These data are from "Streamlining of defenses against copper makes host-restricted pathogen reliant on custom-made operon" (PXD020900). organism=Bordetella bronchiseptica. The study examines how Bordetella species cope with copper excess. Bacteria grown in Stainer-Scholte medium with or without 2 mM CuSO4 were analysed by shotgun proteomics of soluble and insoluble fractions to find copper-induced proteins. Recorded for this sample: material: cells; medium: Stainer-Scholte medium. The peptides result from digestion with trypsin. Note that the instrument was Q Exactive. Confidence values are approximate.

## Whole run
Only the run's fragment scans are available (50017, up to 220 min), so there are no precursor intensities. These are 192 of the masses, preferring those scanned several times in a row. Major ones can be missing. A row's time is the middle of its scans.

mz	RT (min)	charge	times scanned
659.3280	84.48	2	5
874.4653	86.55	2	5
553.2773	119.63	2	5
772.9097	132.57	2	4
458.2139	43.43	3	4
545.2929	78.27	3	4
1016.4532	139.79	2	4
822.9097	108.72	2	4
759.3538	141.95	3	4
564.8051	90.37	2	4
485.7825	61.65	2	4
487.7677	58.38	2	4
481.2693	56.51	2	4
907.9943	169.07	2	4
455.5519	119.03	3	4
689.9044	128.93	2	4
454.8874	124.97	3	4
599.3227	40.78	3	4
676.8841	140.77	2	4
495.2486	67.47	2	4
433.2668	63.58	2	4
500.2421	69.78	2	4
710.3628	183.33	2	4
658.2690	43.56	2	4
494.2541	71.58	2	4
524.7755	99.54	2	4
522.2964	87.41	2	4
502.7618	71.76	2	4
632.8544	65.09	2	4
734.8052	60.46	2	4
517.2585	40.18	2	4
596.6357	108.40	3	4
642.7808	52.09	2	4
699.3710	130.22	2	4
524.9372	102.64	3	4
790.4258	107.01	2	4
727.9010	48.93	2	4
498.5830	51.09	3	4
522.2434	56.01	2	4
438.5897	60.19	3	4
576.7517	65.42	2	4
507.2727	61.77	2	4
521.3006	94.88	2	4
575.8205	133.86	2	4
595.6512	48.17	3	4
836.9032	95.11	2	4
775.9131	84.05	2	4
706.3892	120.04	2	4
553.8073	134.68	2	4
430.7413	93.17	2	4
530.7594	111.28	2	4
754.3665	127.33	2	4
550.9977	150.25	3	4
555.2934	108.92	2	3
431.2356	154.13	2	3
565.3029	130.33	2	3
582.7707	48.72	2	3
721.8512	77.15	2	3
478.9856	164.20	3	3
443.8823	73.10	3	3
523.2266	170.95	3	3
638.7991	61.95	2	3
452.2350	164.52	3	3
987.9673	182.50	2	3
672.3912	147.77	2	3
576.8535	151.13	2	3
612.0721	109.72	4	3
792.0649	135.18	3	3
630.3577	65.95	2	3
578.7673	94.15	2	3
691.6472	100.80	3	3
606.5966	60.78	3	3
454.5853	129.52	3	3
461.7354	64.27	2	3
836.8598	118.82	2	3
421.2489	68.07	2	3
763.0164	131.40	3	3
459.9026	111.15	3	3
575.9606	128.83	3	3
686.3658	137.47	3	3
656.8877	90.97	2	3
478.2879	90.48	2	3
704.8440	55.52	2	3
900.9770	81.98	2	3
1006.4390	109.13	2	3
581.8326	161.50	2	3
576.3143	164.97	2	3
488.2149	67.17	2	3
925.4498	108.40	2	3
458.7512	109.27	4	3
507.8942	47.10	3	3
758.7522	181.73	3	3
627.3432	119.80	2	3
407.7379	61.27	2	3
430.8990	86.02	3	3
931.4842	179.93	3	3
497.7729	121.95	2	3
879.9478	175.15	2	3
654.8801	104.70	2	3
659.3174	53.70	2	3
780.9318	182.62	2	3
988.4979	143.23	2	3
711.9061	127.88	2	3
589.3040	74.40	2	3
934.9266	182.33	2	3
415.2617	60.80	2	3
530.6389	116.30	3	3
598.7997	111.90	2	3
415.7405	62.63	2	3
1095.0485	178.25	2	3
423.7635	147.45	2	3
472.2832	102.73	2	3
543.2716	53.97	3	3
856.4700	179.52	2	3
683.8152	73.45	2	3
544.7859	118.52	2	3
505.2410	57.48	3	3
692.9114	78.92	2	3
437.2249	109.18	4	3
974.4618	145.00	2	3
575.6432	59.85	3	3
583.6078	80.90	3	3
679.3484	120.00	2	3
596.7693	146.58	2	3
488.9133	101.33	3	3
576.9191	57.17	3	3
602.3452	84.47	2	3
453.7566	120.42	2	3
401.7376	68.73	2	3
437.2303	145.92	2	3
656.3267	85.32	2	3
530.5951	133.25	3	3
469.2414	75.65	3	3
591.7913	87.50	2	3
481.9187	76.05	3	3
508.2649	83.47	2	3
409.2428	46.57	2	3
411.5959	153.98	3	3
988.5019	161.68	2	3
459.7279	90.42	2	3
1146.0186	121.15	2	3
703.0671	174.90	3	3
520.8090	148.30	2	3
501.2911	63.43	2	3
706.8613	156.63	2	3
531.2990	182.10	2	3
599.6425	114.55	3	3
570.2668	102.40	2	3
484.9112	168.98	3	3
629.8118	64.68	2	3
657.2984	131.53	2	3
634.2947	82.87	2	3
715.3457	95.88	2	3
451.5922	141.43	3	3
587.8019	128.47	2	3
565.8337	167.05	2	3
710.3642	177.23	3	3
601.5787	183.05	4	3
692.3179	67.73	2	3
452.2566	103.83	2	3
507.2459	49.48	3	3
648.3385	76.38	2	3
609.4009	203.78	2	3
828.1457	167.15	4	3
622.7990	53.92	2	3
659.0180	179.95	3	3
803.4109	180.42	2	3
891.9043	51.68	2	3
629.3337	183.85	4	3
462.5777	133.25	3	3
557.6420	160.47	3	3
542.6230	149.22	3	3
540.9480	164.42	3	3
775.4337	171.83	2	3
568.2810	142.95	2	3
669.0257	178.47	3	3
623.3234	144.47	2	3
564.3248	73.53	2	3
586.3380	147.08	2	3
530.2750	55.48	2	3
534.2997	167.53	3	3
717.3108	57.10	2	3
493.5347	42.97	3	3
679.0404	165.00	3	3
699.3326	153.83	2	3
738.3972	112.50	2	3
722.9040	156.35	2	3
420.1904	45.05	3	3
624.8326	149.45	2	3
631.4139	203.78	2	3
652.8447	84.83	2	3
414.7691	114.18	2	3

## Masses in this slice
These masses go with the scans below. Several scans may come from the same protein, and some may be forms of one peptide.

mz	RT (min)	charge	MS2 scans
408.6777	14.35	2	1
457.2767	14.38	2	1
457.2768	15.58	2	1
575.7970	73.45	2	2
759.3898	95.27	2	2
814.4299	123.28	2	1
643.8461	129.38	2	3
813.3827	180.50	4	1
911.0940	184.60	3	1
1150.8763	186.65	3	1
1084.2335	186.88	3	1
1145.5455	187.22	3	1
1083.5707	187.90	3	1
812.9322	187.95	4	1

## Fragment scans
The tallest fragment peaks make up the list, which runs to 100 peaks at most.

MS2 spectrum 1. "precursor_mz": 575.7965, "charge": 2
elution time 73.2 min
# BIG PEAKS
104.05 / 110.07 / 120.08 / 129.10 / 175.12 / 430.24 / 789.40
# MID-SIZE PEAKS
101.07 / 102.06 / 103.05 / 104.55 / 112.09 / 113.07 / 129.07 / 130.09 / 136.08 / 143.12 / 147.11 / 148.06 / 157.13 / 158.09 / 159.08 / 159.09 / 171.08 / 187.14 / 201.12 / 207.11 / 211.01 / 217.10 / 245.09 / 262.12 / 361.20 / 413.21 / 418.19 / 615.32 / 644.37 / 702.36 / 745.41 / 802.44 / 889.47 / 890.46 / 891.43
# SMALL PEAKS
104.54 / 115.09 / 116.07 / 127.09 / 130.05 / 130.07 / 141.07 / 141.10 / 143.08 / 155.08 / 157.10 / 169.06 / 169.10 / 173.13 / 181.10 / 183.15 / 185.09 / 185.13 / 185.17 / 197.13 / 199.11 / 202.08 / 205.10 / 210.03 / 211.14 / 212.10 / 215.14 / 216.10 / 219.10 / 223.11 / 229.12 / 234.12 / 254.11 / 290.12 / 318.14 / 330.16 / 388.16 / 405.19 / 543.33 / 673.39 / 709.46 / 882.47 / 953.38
Top hit: FNSGTTIPASR [0.99]
What each peak is: imm. R-NH3 (112.09), imm. F (120.08), y(1)-NH3 (158.09), y(1) (175.12), a(2) (234.12), b(2)-NH3 (245.09), b(2) (262.12), b(4)-H2O (388.16), y(4)-NH3 (413.21), y(4) (430.24), y(5) (543.33), y(6) (644.37), y(7) (745.41), y(8) (802.44), y(9) (889.47)

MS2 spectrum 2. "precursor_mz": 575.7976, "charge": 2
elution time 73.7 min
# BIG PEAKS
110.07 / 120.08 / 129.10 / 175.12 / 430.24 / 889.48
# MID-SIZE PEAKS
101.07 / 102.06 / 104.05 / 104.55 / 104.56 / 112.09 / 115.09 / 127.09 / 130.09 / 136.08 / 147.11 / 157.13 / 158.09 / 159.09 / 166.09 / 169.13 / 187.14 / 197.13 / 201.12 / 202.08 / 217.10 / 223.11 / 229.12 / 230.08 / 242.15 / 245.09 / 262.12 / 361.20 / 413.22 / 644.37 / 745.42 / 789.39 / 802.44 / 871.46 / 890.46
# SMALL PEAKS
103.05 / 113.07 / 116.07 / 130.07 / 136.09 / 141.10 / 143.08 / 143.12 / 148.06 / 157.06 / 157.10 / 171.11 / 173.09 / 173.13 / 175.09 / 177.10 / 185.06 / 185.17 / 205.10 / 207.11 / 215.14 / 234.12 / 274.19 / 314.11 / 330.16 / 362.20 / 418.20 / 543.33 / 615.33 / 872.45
Same precursor as scan 1. The peaks in common include scan 1's b(2), y(1), y(4), y(5), y(6), y(7), y(8) and y(9).
Top hit: FNSGTTIPASR [0.99]
What each peak is: imm. R-NH3 (112.09), imm. F (120.08), y(1)-NH3 (158.09), y(1) (175.12), a(2) (234.12), b(2)-NH3 (245.09), b(2) (262.12), y(4)-NH3 (413.22), y(4) (430.24), y(5) (543.33), y(6) (644.37), y(7) (745.42), y(8) (802.44), y(9)-H2O (871.46), y(9)-NH3 (872.45), y(9) (889.48)

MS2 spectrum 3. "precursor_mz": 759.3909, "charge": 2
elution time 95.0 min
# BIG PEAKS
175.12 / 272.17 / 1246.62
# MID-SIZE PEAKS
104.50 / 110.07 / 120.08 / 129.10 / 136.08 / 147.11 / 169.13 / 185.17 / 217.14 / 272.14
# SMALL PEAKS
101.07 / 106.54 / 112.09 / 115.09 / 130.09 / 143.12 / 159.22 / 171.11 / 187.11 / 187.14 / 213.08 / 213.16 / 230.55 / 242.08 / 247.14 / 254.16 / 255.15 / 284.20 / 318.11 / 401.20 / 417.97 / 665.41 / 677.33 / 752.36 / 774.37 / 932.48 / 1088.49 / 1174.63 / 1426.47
Top hit: FVLVSRDDQADPR [0.90]
What each peak is: imm. Q (101.07), imm. R-NH3 (112.09), imm. F (120.08), y(1) (175.12), internal-VL-CO (185.17), internal-VS (187.11), internal-VL (213.16), b(2) (247.14), y(2)-H2O (254.16), y(2)-NH3 (255.15), y(2) (272.17), y(12)-NH3²⁺ (677.33), b(8) (932.48), b(11) (1246.62)

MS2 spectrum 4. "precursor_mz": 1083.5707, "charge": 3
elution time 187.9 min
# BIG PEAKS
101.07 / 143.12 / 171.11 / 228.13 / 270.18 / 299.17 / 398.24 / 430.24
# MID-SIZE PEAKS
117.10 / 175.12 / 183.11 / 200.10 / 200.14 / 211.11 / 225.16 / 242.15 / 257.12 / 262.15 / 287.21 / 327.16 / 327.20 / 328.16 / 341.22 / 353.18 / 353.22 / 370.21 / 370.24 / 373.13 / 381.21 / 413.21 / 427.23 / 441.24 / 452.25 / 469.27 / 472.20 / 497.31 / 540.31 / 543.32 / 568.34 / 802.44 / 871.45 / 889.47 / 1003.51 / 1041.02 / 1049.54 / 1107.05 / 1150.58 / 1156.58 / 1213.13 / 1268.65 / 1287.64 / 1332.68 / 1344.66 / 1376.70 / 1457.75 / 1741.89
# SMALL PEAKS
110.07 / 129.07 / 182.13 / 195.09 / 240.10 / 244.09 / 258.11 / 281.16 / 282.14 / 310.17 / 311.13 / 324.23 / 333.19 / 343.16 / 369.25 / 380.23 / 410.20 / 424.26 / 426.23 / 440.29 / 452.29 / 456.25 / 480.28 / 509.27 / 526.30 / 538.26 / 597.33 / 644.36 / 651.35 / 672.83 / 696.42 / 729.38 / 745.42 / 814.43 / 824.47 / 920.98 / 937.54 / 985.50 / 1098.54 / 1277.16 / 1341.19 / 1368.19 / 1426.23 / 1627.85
Relative to scan 2, this peptide measures about 2098.11 Da heavier. Recurring here: that scan's y(1), y(4), y(5), y(7), y(8) and y(9).
Top hit: VAVQVAQQLVDQEVNGILGHFNSGTTIPASR [0.99]
What each peak is: imm. Q (101.07), imm. H (110.07), a(2) (143.12), b(2) (171.11), y(1) (175.12), internal-GH (195.09), internal-AQ (200.10), internal-VQ-CO (200.14), internal-VQ (228.13), internal-QE-H2O (240.10), internal-QL (242.15), internal-DQ (244.09), internal-QQ (257.12), internal-QE (258.11), y(2) (262.15), b(3) (270.18), internal-AVQ (299.17), internal-VQV (327.20), internal-AQQ (328.16), y(3) (333.19), internal-QLV (341.22), internal-VDQ (343.16), internal-QQL (370.21), a(4) (370.24), internal-DQE (373.13), b(4)-H2O (380.23), b(4)-NH3 (381.21), b(4) (398.24), y(4)-NH3 (413.21), internal-QVAQ (427.23), y(4) (430.24), internal-QLVD (456.25), internal-VDQE (472.20), b(5)-NH3 (480.28), b(5) (497.31), y(5)-NH3 (526.30), y(5) (543.32), b(6) (568.34), y(13)²⁺ (672.83), y(14)²⁺ (729.38), y(7) (745.42), y(8) (802.44), y(16)²⁺ (814.43), y(17)²⁺ (871.45), y(9) (889.47), y(18)²⁺ (920.98), b(9) (937.54), y(19)²⁺ (985.50), y(10) (1003.51), y(20)-NH3²⁺ (1041.02), y(20)²⁺ (1049.54), y(21)-NH3²⁺ (1098.54), y(21)²⁺ (1107.05), y(11) (1150.58), y(22)²⁺ (1156.58), y(23)²⁺ (1213.13), y(24)-NH3²⁺ (1268.65), y(12) (1287.64), y(25)-NH3²⁺ (1332.68), y(25)²⁺ (1341.19), y(13) (1344.66), y(26)-NH3²⁺ (1368.19), y(26)²⁺ (1376.70), y(27)²⁺ (1426.23), y(14) (1457.75), y(16) (1627.85), y(17) (1741.89)

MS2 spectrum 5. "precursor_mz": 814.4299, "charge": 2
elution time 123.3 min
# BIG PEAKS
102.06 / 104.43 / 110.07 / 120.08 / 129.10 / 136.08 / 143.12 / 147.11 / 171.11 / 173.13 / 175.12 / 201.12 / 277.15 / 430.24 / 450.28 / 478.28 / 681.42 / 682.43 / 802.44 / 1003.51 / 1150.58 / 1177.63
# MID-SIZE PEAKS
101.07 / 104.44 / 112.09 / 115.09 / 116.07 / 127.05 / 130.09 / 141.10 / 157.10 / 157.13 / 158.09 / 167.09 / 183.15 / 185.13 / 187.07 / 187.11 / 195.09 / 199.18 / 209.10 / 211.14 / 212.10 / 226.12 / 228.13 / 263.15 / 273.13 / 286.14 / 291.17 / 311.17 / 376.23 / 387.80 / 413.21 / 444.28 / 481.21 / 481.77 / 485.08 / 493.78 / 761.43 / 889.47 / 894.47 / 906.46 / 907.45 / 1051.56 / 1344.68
Against scan 2, this peptide measures about 477.26 Da heavier. Shared peaks include that scan's y(1), y(4), y(8) and y(9).
Top hit: GILGHFNSGTTIPASR [0.99]
What each peak is: imm. H (110.07), imm. R-NH3 (112.09), imm. F (120.08), a(2) (143.12), y(1)-NH3 (158.09), b(2) (171.11), y(1) (175.12), y(4)-NH3 (413.21), y(4) (430.24), a(5) (450.28), b(5) (478.28), y(8) (802.44), y(9) (889.47), y(10) (1003.51), y(11) (1150.58)

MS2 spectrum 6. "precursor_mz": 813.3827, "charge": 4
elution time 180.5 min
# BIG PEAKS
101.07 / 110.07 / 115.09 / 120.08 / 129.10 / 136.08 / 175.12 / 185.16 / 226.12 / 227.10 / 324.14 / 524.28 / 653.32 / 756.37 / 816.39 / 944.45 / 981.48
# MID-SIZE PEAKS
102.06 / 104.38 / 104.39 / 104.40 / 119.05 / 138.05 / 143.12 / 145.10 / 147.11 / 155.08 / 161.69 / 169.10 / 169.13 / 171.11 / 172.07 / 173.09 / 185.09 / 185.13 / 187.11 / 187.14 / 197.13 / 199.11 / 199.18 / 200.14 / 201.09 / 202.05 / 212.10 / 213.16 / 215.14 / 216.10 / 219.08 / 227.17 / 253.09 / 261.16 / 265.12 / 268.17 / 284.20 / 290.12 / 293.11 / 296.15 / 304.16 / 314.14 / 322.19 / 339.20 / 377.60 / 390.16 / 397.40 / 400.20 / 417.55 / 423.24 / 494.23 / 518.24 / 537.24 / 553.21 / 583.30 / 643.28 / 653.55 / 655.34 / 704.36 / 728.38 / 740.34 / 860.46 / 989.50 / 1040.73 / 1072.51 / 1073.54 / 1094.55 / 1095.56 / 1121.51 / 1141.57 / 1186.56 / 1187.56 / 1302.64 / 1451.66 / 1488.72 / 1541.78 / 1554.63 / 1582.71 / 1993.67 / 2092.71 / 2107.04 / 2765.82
Top hit: VYHDAGLPQIAM[Oxidation]ATSPEYTNQQYETTFR at M+3 [0.95]
What each peak is: imm. Q (101.07), imm. E (102.06), imm. H (110.07), imm. F (120.08), imm. Y (136.08), y(1) (175.12), internal-GLP (268.17), internal-AM[Oxidation]A (290.12), internal-SPE (314.14), y(2) (322.19), internal-LPQ (339.20), internal-PEY (390.16), b(3) (400.20), y(3) (423.24), y(4) (524.28), b(6) (643.28), y(5) (653.32), a(7) (728.38), b(7) (756.37), y(6) (816.39), y(7) (944.45), b(9) (981.48), y(8) (1072.51)

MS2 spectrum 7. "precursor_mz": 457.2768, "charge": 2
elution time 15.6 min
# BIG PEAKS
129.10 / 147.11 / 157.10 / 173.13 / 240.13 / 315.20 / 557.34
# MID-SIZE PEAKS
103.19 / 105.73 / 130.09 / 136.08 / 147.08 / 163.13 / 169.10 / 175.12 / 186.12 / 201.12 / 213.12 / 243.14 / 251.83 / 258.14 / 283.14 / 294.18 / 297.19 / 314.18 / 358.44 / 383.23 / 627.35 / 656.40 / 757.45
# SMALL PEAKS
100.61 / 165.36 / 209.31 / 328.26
Top hit: GVTVGGKPAK [0.99]
What each peak is: a(2) (129.10), y(1)-NH3 (130.09), y(1) (147.11), b(2) (157.10), internal-PA (169.10), internal-GK (186.12), y(2)-NH3 (201.12), b(3)-H2O (240.13), internal-GGK (243.14), b(3) (258.14), y(3)-H2O (297.19), y(3) (315.20), y(6) (557.34), y(7) (656.40), y(8) (757.45)

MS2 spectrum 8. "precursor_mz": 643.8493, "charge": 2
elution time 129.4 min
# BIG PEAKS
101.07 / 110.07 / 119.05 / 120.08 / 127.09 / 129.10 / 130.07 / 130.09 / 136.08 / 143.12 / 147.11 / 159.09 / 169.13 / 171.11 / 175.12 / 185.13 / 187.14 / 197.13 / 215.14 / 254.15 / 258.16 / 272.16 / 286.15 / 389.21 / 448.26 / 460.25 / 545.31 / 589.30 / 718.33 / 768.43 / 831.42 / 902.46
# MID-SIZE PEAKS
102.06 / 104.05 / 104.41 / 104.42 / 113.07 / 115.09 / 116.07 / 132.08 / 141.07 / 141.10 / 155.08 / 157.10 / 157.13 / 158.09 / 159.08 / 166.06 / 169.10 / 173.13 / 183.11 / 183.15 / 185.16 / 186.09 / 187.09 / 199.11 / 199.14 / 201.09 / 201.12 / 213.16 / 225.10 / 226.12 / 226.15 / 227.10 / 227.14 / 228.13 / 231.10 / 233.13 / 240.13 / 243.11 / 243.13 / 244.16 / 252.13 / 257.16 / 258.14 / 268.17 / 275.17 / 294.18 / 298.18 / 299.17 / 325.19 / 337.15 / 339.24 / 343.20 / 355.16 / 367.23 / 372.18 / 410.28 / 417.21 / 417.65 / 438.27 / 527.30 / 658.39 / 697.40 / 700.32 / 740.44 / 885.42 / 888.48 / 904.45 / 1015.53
Top hit: GLTLALEEANQK [0.99]
What each peak is: imm. Q (101.07), imm. E (102.06), y(1)-H2O (129.10), y(1)-NH3 (130.09), a(2) (143.12), y(1) (147.11), b(2) (171.11), a(3) (244.16), b(3)-H2O (254.15), y(2)-H2O (257.16), y(2)-NH3 (258.14), b(3) (272.16), y(2) (275.17), b(4)-H2O (367.23), y(3)-NH3 (372.18), y(3) (389.21), b(5)-H2O (438.27), y(4) (460.25), y(5) (589.30), y(6)-H2O (700.32), y(6) (718.33), y(7) (831.42), y(8)-NH3 (885.42), y(8) (902.46), y(9) (1015.53)

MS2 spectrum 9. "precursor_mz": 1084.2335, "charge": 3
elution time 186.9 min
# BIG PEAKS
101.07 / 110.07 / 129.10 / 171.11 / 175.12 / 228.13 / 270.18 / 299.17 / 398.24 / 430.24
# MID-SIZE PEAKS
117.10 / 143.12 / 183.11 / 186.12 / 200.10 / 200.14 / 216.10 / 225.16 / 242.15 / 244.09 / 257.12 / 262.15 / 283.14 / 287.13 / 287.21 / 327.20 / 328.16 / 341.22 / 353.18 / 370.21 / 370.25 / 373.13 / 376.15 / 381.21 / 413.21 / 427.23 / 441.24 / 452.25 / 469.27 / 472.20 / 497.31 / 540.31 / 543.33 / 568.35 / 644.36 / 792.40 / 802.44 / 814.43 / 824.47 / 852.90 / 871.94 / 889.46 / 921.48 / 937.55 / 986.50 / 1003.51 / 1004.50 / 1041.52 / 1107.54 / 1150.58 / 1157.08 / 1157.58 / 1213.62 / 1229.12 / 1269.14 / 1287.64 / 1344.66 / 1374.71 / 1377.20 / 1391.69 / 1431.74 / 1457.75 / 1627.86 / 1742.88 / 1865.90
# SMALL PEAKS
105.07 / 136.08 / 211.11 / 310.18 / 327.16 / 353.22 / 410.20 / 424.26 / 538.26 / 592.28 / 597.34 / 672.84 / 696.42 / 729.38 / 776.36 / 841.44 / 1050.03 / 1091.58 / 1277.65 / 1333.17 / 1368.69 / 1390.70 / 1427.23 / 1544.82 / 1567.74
Top hit: VAVQVAQQLVDQEVN[Deamidated]GILGHFNSGTTIPASR at M+1 [0.90]
What each peak is: imm. Q (101.07), imm. H (110.07), a(2) (143.12), b(2) (171.11), y(1) (175.12), internal-AQ (200.10), internal-VQ-CO (200.14), internal-DQ-CO (216.10), internal-VQ (228.13), internal-QL (242.15), internal-DQ (244.09), internal-QQ (257.12), y(2) (262.15), b(3) (270.18), internal-AVQ (299.17), internal-VQV (327.20), internal-AQQ (328.16), internal-QLV (341.22), internal-QQL (370.21), a(4) (370.25), internal-DQE (373.13), b(4)-NH3 (381.21), b(4) (398.24), y(4)-NH3 (413.21), internal-QVAQ (427.23), y(4) (430.24), internal-VDQE (472.20), b(5) (497.31), y(5) (543.33), b(6) (568.35), y(13)²⁺ (672.84), y(14)²⁺ (729.38), y(8) (802.44), y(16)²⁺ (814.43), y(17)²⁺ (871.94), y(9) (889.46), y(18)²⁺ (921.48), b(9) (937.55), y(10)-NH3 (986.50), y(10) (1003.51), y(20)-NH3²⁺ (1041.52), y(20)²⁺ (1050.03), y(21)²⁺ (1107.54), y(11) (1150.58), y(22)²⁺ (1157.08), y(22)²⁺ 13C (1157.58), y(23)²⁺ (1213.62), y(24)-NH3²⁺ (1269.14), y(24)²⁺ (1277.65), y(12) (1287.64), y(25)-NH3²⁺ (1333.17), y(13) (1344.66), y(26)-NH3²⁺ (1368.69), y(26)²⁺ (1377.20), y(14) (1457.75), y(16) (1627.86), y(17) (1742.88)

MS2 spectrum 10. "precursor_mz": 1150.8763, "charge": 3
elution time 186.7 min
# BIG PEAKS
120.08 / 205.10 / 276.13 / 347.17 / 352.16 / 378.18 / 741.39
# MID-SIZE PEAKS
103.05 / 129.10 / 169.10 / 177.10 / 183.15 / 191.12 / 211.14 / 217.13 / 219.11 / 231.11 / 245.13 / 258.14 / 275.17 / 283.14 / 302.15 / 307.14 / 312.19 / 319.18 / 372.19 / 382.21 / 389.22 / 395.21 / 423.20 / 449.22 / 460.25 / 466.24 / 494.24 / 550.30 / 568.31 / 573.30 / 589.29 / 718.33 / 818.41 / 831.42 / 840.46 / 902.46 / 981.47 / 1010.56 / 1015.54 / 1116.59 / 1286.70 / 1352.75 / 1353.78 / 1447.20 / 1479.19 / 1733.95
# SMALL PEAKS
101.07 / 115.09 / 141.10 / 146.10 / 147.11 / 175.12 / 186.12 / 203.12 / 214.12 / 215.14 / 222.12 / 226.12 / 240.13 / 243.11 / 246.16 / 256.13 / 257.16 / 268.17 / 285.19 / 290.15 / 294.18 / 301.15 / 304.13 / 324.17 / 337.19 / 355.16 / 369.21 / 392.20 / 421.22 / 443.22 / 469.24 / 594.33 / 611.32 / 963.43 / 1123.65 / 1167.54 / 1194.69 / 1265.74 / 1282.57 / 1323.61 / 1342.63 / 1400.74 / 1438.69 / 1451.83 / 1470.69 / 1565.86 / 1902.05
Against scan 8, this peptide measures about 2163.92 Da heavier. The peaks in common include that scan's y(2), y(3), y(4), y(5), y(6), y(7), y(8) and y(9).
Top hit: FGFAAPLTGPQSHYGEDM[Oxidation]QNGLTLALEEANQK [0.99]
What each peak is: imm. Q (101.07), imm. F (120.08), y(1)-H2O (129.10), internal-AP-CO (141.10), y(1) (147.11), internal-AP (169.10), a(2) (177.10), internal-PL-CO (183.15), internal-FA-CO (191.12), b(2) (205.10), internal-PL (211.14), internal-LT (215.14), internal-FA (219.11), internal-PQ (226.12), internal-AAP (240.13), internal-QN (243.11), internal-TGP (256.13), y(2)-H2O (257.16), y(2)-NH3 (258.14), y(2) (275.17), internal-GFA (276.13), internal-GPQ (283.14), internal-FAA (290.15), internal-PLT-H2O (294.18), internal-PLT (312.19), a(3) (324.17), internal-GFAA (347.17), b(3) (352.16), internal-PLTG (369.21), y(3)-NH3 (372.19), y(3) (389.22), a(4) (395.21), b(4) (423.20), y(4)-NH3 (443.22), y(4) (460.25), a(5) (466.24), b(5) (494.24), y(5) (589.29), internal-PLTGPQ (594.33), y(6) (718.33), y(7) (831.42), y(8) (902.46), y(9) (1015.54), y(10) (1116.59), y(12) (1286.70), y(24)²⁺ (1323.61), y(13) (1400.74), y(27)-CH4SO²⁺ (1447.20), y(27)-NH3²⁺ (1470.69), y(27)²⁺ (1479.19)

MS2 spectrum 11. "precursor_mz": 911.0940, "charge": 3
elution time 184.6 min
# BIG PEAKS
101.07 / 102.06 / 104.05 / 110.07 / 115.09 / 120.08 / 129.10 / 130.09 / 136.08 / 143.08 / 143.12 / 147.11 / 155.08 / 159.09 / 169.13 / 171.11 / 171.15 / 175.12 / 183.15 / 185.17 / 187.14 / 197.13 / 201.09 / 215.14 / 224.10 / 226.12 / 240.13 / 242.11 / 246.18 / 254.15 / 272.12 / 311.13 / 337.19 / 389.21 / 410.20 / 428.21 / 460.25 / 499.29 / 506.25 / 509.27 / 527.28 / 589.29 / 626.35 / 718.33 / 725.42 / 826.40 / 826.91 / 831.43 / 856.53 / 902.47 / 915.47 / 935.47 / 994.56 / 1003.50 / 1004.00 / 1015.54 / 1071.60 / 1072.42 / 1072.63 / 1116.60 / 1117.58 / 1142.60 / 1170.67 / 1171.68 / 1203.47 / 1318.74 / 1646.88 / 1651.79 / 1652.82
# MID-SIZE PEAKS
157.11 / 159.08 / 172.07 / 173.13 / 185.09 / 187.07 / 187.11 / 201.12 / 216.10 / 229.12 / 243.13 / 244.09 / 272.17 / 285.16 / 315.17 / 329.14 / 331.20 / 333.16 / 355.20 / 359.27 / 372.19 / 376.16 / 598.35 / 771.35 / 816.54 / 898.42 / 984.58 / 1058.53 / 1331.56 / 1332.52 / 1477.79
Against scan 8, the neutral mass is about 1444.58 Da heavier. Shared peaks include scan 8's y(1), y(3), y(4), y(5), y(6), y(7), y(8) and y(9).
Top hit: TGPQSHYGEDMQNGLTLALEEANQK [0.99]
What each peak is: imm. Q (101.07), imm. E (102.06), imm. M (104.05), imm. H (110.07), y(1)-H2O (129.10), y(1)-NH3 (130.09), imm. Y (136.08), y(1) (147.11), b(2) (159.08), internal-NGL (285.16), y(3)-NH3 (372.19), y(3) (389.21), y(4) (460.25), y(5) (589.29), y(6) (718.33), b(7) (771.35), y(7) (831.43), y(8) (902.47), y(9) (1015.54), b(10) (1072.42), y(10) (1116.60), b(11) (1203.47), b(12) (1331.56)

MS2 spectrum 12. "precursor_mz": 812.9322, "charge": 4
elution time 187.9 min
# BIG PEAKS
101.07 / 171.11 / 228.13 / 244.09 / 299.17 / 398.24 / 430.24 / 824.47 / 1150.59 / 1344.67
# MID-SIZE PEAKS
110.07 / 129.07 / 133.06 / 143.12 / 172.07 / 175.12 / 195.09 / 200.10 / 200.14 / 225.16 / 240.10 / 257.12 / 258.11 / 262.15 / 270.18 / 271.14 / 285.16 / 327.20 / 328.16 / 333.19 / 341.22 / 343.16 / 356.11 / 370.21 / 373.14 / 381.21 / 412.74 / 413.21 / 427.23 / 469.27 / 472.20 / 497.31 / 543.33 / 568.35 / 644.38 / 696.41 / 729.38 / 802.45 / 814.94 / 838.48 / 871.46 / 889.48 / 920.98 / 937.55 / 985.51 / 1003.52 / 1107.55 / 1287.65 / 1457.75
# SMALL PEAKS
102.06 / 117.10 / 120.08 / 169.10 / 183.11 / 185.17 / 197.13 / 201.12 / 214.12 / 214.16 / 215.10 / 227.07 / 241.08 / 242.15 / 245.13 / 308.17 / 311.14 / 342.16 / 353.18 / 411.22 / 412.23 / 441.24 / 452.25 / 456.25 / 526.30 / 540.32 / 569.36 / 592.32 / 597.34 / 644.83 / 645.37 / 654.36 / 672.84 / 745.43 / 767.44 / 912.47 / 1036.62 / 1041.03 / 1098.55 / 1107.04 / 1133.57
The same neutral mass as scan 4, at another charge and at about the same time. Recurring here: scan 4's y(13), y(13)²⁺, y(14), y(14)²⁺, y(17)²⁺, y(18)²⁺, y(19)²⁺ and y(21)²⁺.
Top hit: VAVQVAQQLVDQEVNGILGHFNSGTTIPASR [0.99]
What each peak is: imm. Q (101.07), imm. E (102.06), imm. H (110.07), imm. F (120.08), a(2) (143.12), internal-PA (169.10), b(2) (171.11), internal-NG (172.07), y(1) (175.12), internal-GH (195.09), internal-AQ (200.10), internal-VQ-CO (200.14), internal-VN (214.12), internal-QL-CO (214.16), internal-VD (215.10), internal-VQ (228.13), internal-QE-H2O (240.10), internal-QL (242.15), internal-DQ (244.09), y(2)-NH3 (245.13), internal-QE (258.11), y(2) (262.15), b(3) (270.18), internal-VNG (271.14), internal-NGI (285.16), internal-AVQ (299.17), internal-LGH (308.17), internal-VQV (327.20), y(3) (333.19), internal-QLV (341.22), internal-GHF (342.16), internal-VDQ (343.16), internal-QQL (370.21), internal-DQE (373.14), b(4)-NH3 (381.21), b(4) (398.24), y(4)-H2O (412.23), y(4)-NH3 (413.21), internal-QVAQ (427.23), y(4) (430.24), internal-QLVD (456.25), internal-VDQE (472.20), b(5) (497.31), y(5)-NH3 (526.30), y(5) (543.33), b(6) (568.35), y(13)²⁺ (672.84), b(7) (696.41), y(14)²⁺ (729.38), y(7) (745.43), y(8) (802.45), b(8) (824.47), y(17)²⁺ (871.46), y(9) (889.48), y(18)-NH3²⁺ (912.47), y(18)²⁺ (920.98), b(9) (937.55), y(19)²⁺ (985.51), y(10) (1003.52), b(10) (1036.62), y(20)-NH3²⁺ (1041.03), y(21)-NH3²⁺ (1098.55), y(21)²⁺ (1107.04), y(21)²⁺ 13C (1107.55), y(11)-NH3 (1133.57), y(11) (1150.59), y(12) (1287.65), y(13) (1344.67), y(14) (1457.75)

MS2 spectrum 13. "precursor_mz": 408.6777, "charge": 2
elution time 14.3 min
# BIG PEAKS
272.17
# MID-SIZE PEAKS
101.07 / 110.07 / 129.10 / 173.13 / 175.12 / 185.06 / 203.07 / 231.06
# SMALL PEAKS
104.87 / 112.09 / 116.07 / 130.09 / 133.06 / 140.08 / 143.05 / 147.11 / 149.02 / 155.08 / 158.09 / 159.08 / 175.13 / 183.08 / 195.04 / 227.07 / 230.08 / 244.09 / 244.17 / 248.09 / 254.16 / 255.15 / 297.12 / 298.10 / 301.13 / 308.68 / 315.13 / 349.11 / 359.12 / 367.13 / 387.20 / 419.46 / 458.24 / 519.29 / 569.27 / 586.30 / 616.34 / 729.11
Top hit: DDQADPR [0.99]
What each peak is: imm. Q (101.07), imm. R-NH3 (112.09), y(1)-NH3 (158.09), y(1) (175.12), a(2) (203.07), b(2) (231.06), internal-DQ (244.09), y(2)-H2O (254.16), y(2)-NH3 (255.15), y(2) (272.17), internal-DQA (315.13), b(3) (359.12), y(3) (387.20), y(4) (458.24), y(5)-NH3 (569.27), y(5) (586.30)

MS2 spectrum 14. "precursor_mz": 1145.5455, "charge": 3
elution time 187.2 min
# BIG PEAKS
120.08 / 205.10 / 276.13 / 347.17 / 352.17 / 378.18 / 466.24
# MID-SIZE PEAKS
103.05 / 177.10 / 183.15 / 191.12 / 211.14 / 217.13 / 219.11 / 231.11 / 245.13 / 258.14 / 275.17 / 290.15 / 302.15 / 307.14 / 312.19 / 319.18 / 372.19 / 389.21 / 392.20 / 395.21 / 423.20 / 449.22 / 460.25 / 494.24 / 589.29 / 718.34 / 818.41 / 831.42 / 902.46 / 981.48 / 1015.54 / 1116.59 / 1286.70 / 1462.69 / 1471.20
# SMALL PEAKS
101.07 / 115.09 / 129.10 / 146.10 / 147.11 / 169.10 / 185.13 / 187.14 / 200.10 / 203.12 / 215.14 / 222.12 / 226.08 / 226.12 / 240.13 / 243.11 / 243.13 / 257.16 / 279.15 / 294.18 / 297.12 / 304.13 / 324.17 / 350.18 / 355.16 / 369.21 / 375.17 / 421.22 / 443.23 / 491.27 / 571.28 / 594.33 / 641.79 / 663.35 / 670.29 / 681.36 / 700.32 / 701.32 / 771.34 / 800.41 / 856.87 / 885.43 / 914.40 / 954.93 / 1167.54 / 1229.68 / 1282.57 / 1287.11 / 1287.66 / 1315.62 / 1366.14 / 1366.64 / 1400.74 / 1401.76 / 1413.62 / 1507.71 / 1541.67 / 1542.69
Compared with scan 10, the neutral mass is about 15.99 Da lighter. The peaks in common include that scan's y(5), y(6), y(7), y(8), y(9), y(10), y(12) and y(13). Shifted by that mass, divided by the ion's charge: that scan's y(24)²⁺ to 1315.62, y(27)²⁺ to 1471.20.
Top hit: FGFAAPLTGPQSHYGEDMQNGLTLALEEANQK [0.99]
What each peak is: imm. Q (101.07), imm. F (120.08), y(1)-H2O (129.10), y(1) (147.11), internal-AP (169.10), a(2) (177.10), internal-PL-CO (183.15), internal-LA (185.13), internal-LT-CO (187.14), internal-FA-CO (191.12), b(2) (205.10), internal-PL (211.14), internal-LT (215.14), internal-FA (219.11), internal-PQ (226.12), internal-AAP (240.13), internal-QN (243.11), internal-LE (243.13), y(2)-H2O (257.16), y(2)-NH3 (258.14), y(2) (275.17), internal-GFA (276.13), internal-FAA (290.15), internal-PLT-H2O (294.18), internal-PLT (312.19), a(3) (324.17), internal-GFAA (347.17), b(3) (352.17), internal-PLTG (369.21), y(3)-NH3 (372.19), y(3) (389.21), a(4) (395.21), b(4) (423.20), y(4)-NH3 (443.23), y(4) (460.25), a(5) (466.24), b(5) (494.24), y(5)-H2O (571.28), y(5) (589.29), internal-PLTGPQ (594.33), internal-PQSHYG (670.29), y(6)-H2O (700.32), y(6)-NH3 (701.32), y(6) (718.34), y(7) (831.42), y(8)-NH3 (885.43), y(8) (902.46), y(9) (1015.54), y(10) (1116.59), y(11) (1229.68), y(12) (1286.70), y(23)²⁺ (1287.11), y(24)²⁺ (1315.62), y(25)²⁺ (1366.14), y(25)²⁺ 13C (1366.64), y(13) (1400.74), y(27)-NH3²⁺ (1462.69), y(27)²⁺ (1471.20)

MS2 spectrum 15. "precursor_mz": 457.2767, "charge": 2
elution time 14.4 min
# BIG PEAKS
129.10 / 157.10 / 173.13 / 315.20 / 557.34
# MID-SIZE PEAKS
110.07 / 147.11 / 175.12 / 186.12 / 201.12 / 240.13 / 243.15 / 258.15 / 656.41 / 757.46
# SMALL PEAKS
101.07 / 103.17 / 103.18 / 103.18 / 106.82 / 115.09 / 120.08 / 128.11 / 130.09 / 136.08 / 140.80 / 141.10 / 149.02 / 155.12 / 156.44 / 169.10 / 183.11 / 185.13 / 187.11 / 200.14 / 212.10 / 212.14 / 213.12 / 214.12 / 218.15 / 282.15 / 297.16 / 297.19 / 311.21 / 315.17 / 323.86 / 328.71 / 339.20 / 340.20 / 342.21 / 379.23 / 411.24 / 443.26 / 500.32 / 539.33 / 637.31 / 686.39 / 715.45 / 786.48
The same precursor as scan 7. The peaks in common include scan 7's b(2), b(3), y(1), y(3), y(6), y(7) and y(8).
Top hit: GVTVGGKPAK [0.99]
What each peak is: a(2) (129.10), y(1)-NH3 (130.09), internal-PA-CO (141.10), y(1) (147.11), b(2) (157.10), internal-PA (169.10), internal-GK (186.12), y(2)-H2O (200.14), y(2)-NH3 (201.12), internal-VGG (214.12), y(2) (218.15), b(3)-H2O (240.13), internal-GGK (243.15), b(3) (258.15), y(3)-H2O (297.19), internal-TVGG (315.17), y(3) (315.20), y(7)²⁺ (328.71), b(4)-H2O (339.20), internal-VGGK (342.21), y(8)²⁺ (379.23), y(5) (500.32), y(6) (557.34), y(7) (656.41), y(8) (757.46)

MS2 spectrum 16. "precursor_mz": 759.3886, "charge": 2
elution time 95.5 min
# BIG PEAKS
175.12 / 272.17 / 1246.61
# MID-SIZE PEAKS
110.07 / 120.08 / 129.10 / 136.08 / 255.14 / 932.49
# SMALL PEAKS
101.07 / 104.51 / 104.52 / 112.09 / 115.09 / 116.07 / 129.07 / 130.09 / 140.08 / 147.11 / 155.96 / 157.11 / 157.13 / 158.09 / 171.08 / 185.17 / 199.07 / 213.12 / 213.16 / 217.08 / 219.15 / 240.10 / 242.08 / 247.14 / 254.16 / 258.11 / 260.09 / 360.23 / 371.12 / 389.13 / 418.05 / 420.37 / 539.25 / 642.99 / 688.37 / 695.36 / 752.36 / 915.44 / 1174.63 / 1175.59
The same precursor as scan 3. The peaks in common include that scan's b(2), b(8), b(11), y(1) and y(2).
Top hit: FVLVSRDDQADPR [0.90]
What each peak is: imm. Q (101.07), imm. R-NH3 (112.09), imm. F (120.08), y(1)-H2O (157.11), y(1)-NH3 (158.09), y(1) (175.12), internal-VL-CO (185.17), internal-VL (213.16), a(2) (219.15), b(2) (247.14), y(2)-H2O (254.16), y(2)-NH3 (255.14), y(2) (272.17), b(3) (360.23), b(8) (932.49), b(11) (1246.61)

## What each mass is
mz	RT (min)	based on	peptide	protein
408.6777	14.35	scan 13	DDQADPR	ABC transport solute-binding protein (A0A0H3LL49)
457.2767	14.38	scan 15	GVTVGGKPAK	ABC transport solute-binding protein (A0A0H3LL49)
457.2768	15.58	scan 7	GVTVGGKPAK	ABC transport solute-binding protein (A0A0H3LL49)
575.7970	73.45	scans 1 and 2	FNSGTTIPASR	ABC transport solute-binding protein (A0A0H3LL49)
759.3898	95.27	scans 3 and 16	FVLVSRDDQADPR	ABC transport solute-binding protein (A0A0H3LL49)
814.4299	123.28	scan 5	GILGHFNSGTTIPASR	ABC transport solute-binding protein (A0A0H3LL49)
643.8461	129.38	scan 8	GLTLALEEANQK	ABC transport solute-binding protein (A0A0H3LL49)
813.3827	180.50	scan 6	VYHDAGLPQIAM[Oxidation]ATSPEYTNQQYETTFR at M+3	ABC transport solute-binding protein (A0A0H3LL49)
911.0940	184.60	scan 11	TGPQSHYGEDMQNGLTLALEEANQK	ABC transport solute-binding protein (A0A0H3LL49)
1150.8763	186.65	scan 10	FGFAAPLTGPQSHYGEDM[Oxidation]QNGLTLALEEANQK	ABC transport solute-binding protein (A0A0H3LL49)
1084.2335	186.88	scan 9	VAVQVAQQLVDQEVN[Deamidated]GILGHFNSGTTIPASR at M+1	ABC transport solute-binding protein (A0A0H3LL49)
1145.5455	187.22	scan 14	FGFAAPLTGPQSHYGEDMQNGLTLALEEANQK	ABC transport solute-binding protein (A0A0H3LL49)
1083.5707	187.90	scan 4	VAVQVAQQLVDQEVNGILGHFNSGTTIPASR	ABC transport solute-binding protein (A0A0H3LL49)
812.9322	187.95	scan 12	VAVQVAQQLVDQEVNGILGHFNSGTTIPASR	ABC transport solute-binding protein (A0A0H3LL49)

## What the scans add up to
- Scans 1, 2, 3, 4, 5, 6, 7, 8, 9, 10, 11, 12, 13, 14, 15 and 16: 10 peptides of ABC transport solute-binding protein (BB2025, A0A0H3LL49). These scans cover residues 30-143 of its 381 residues.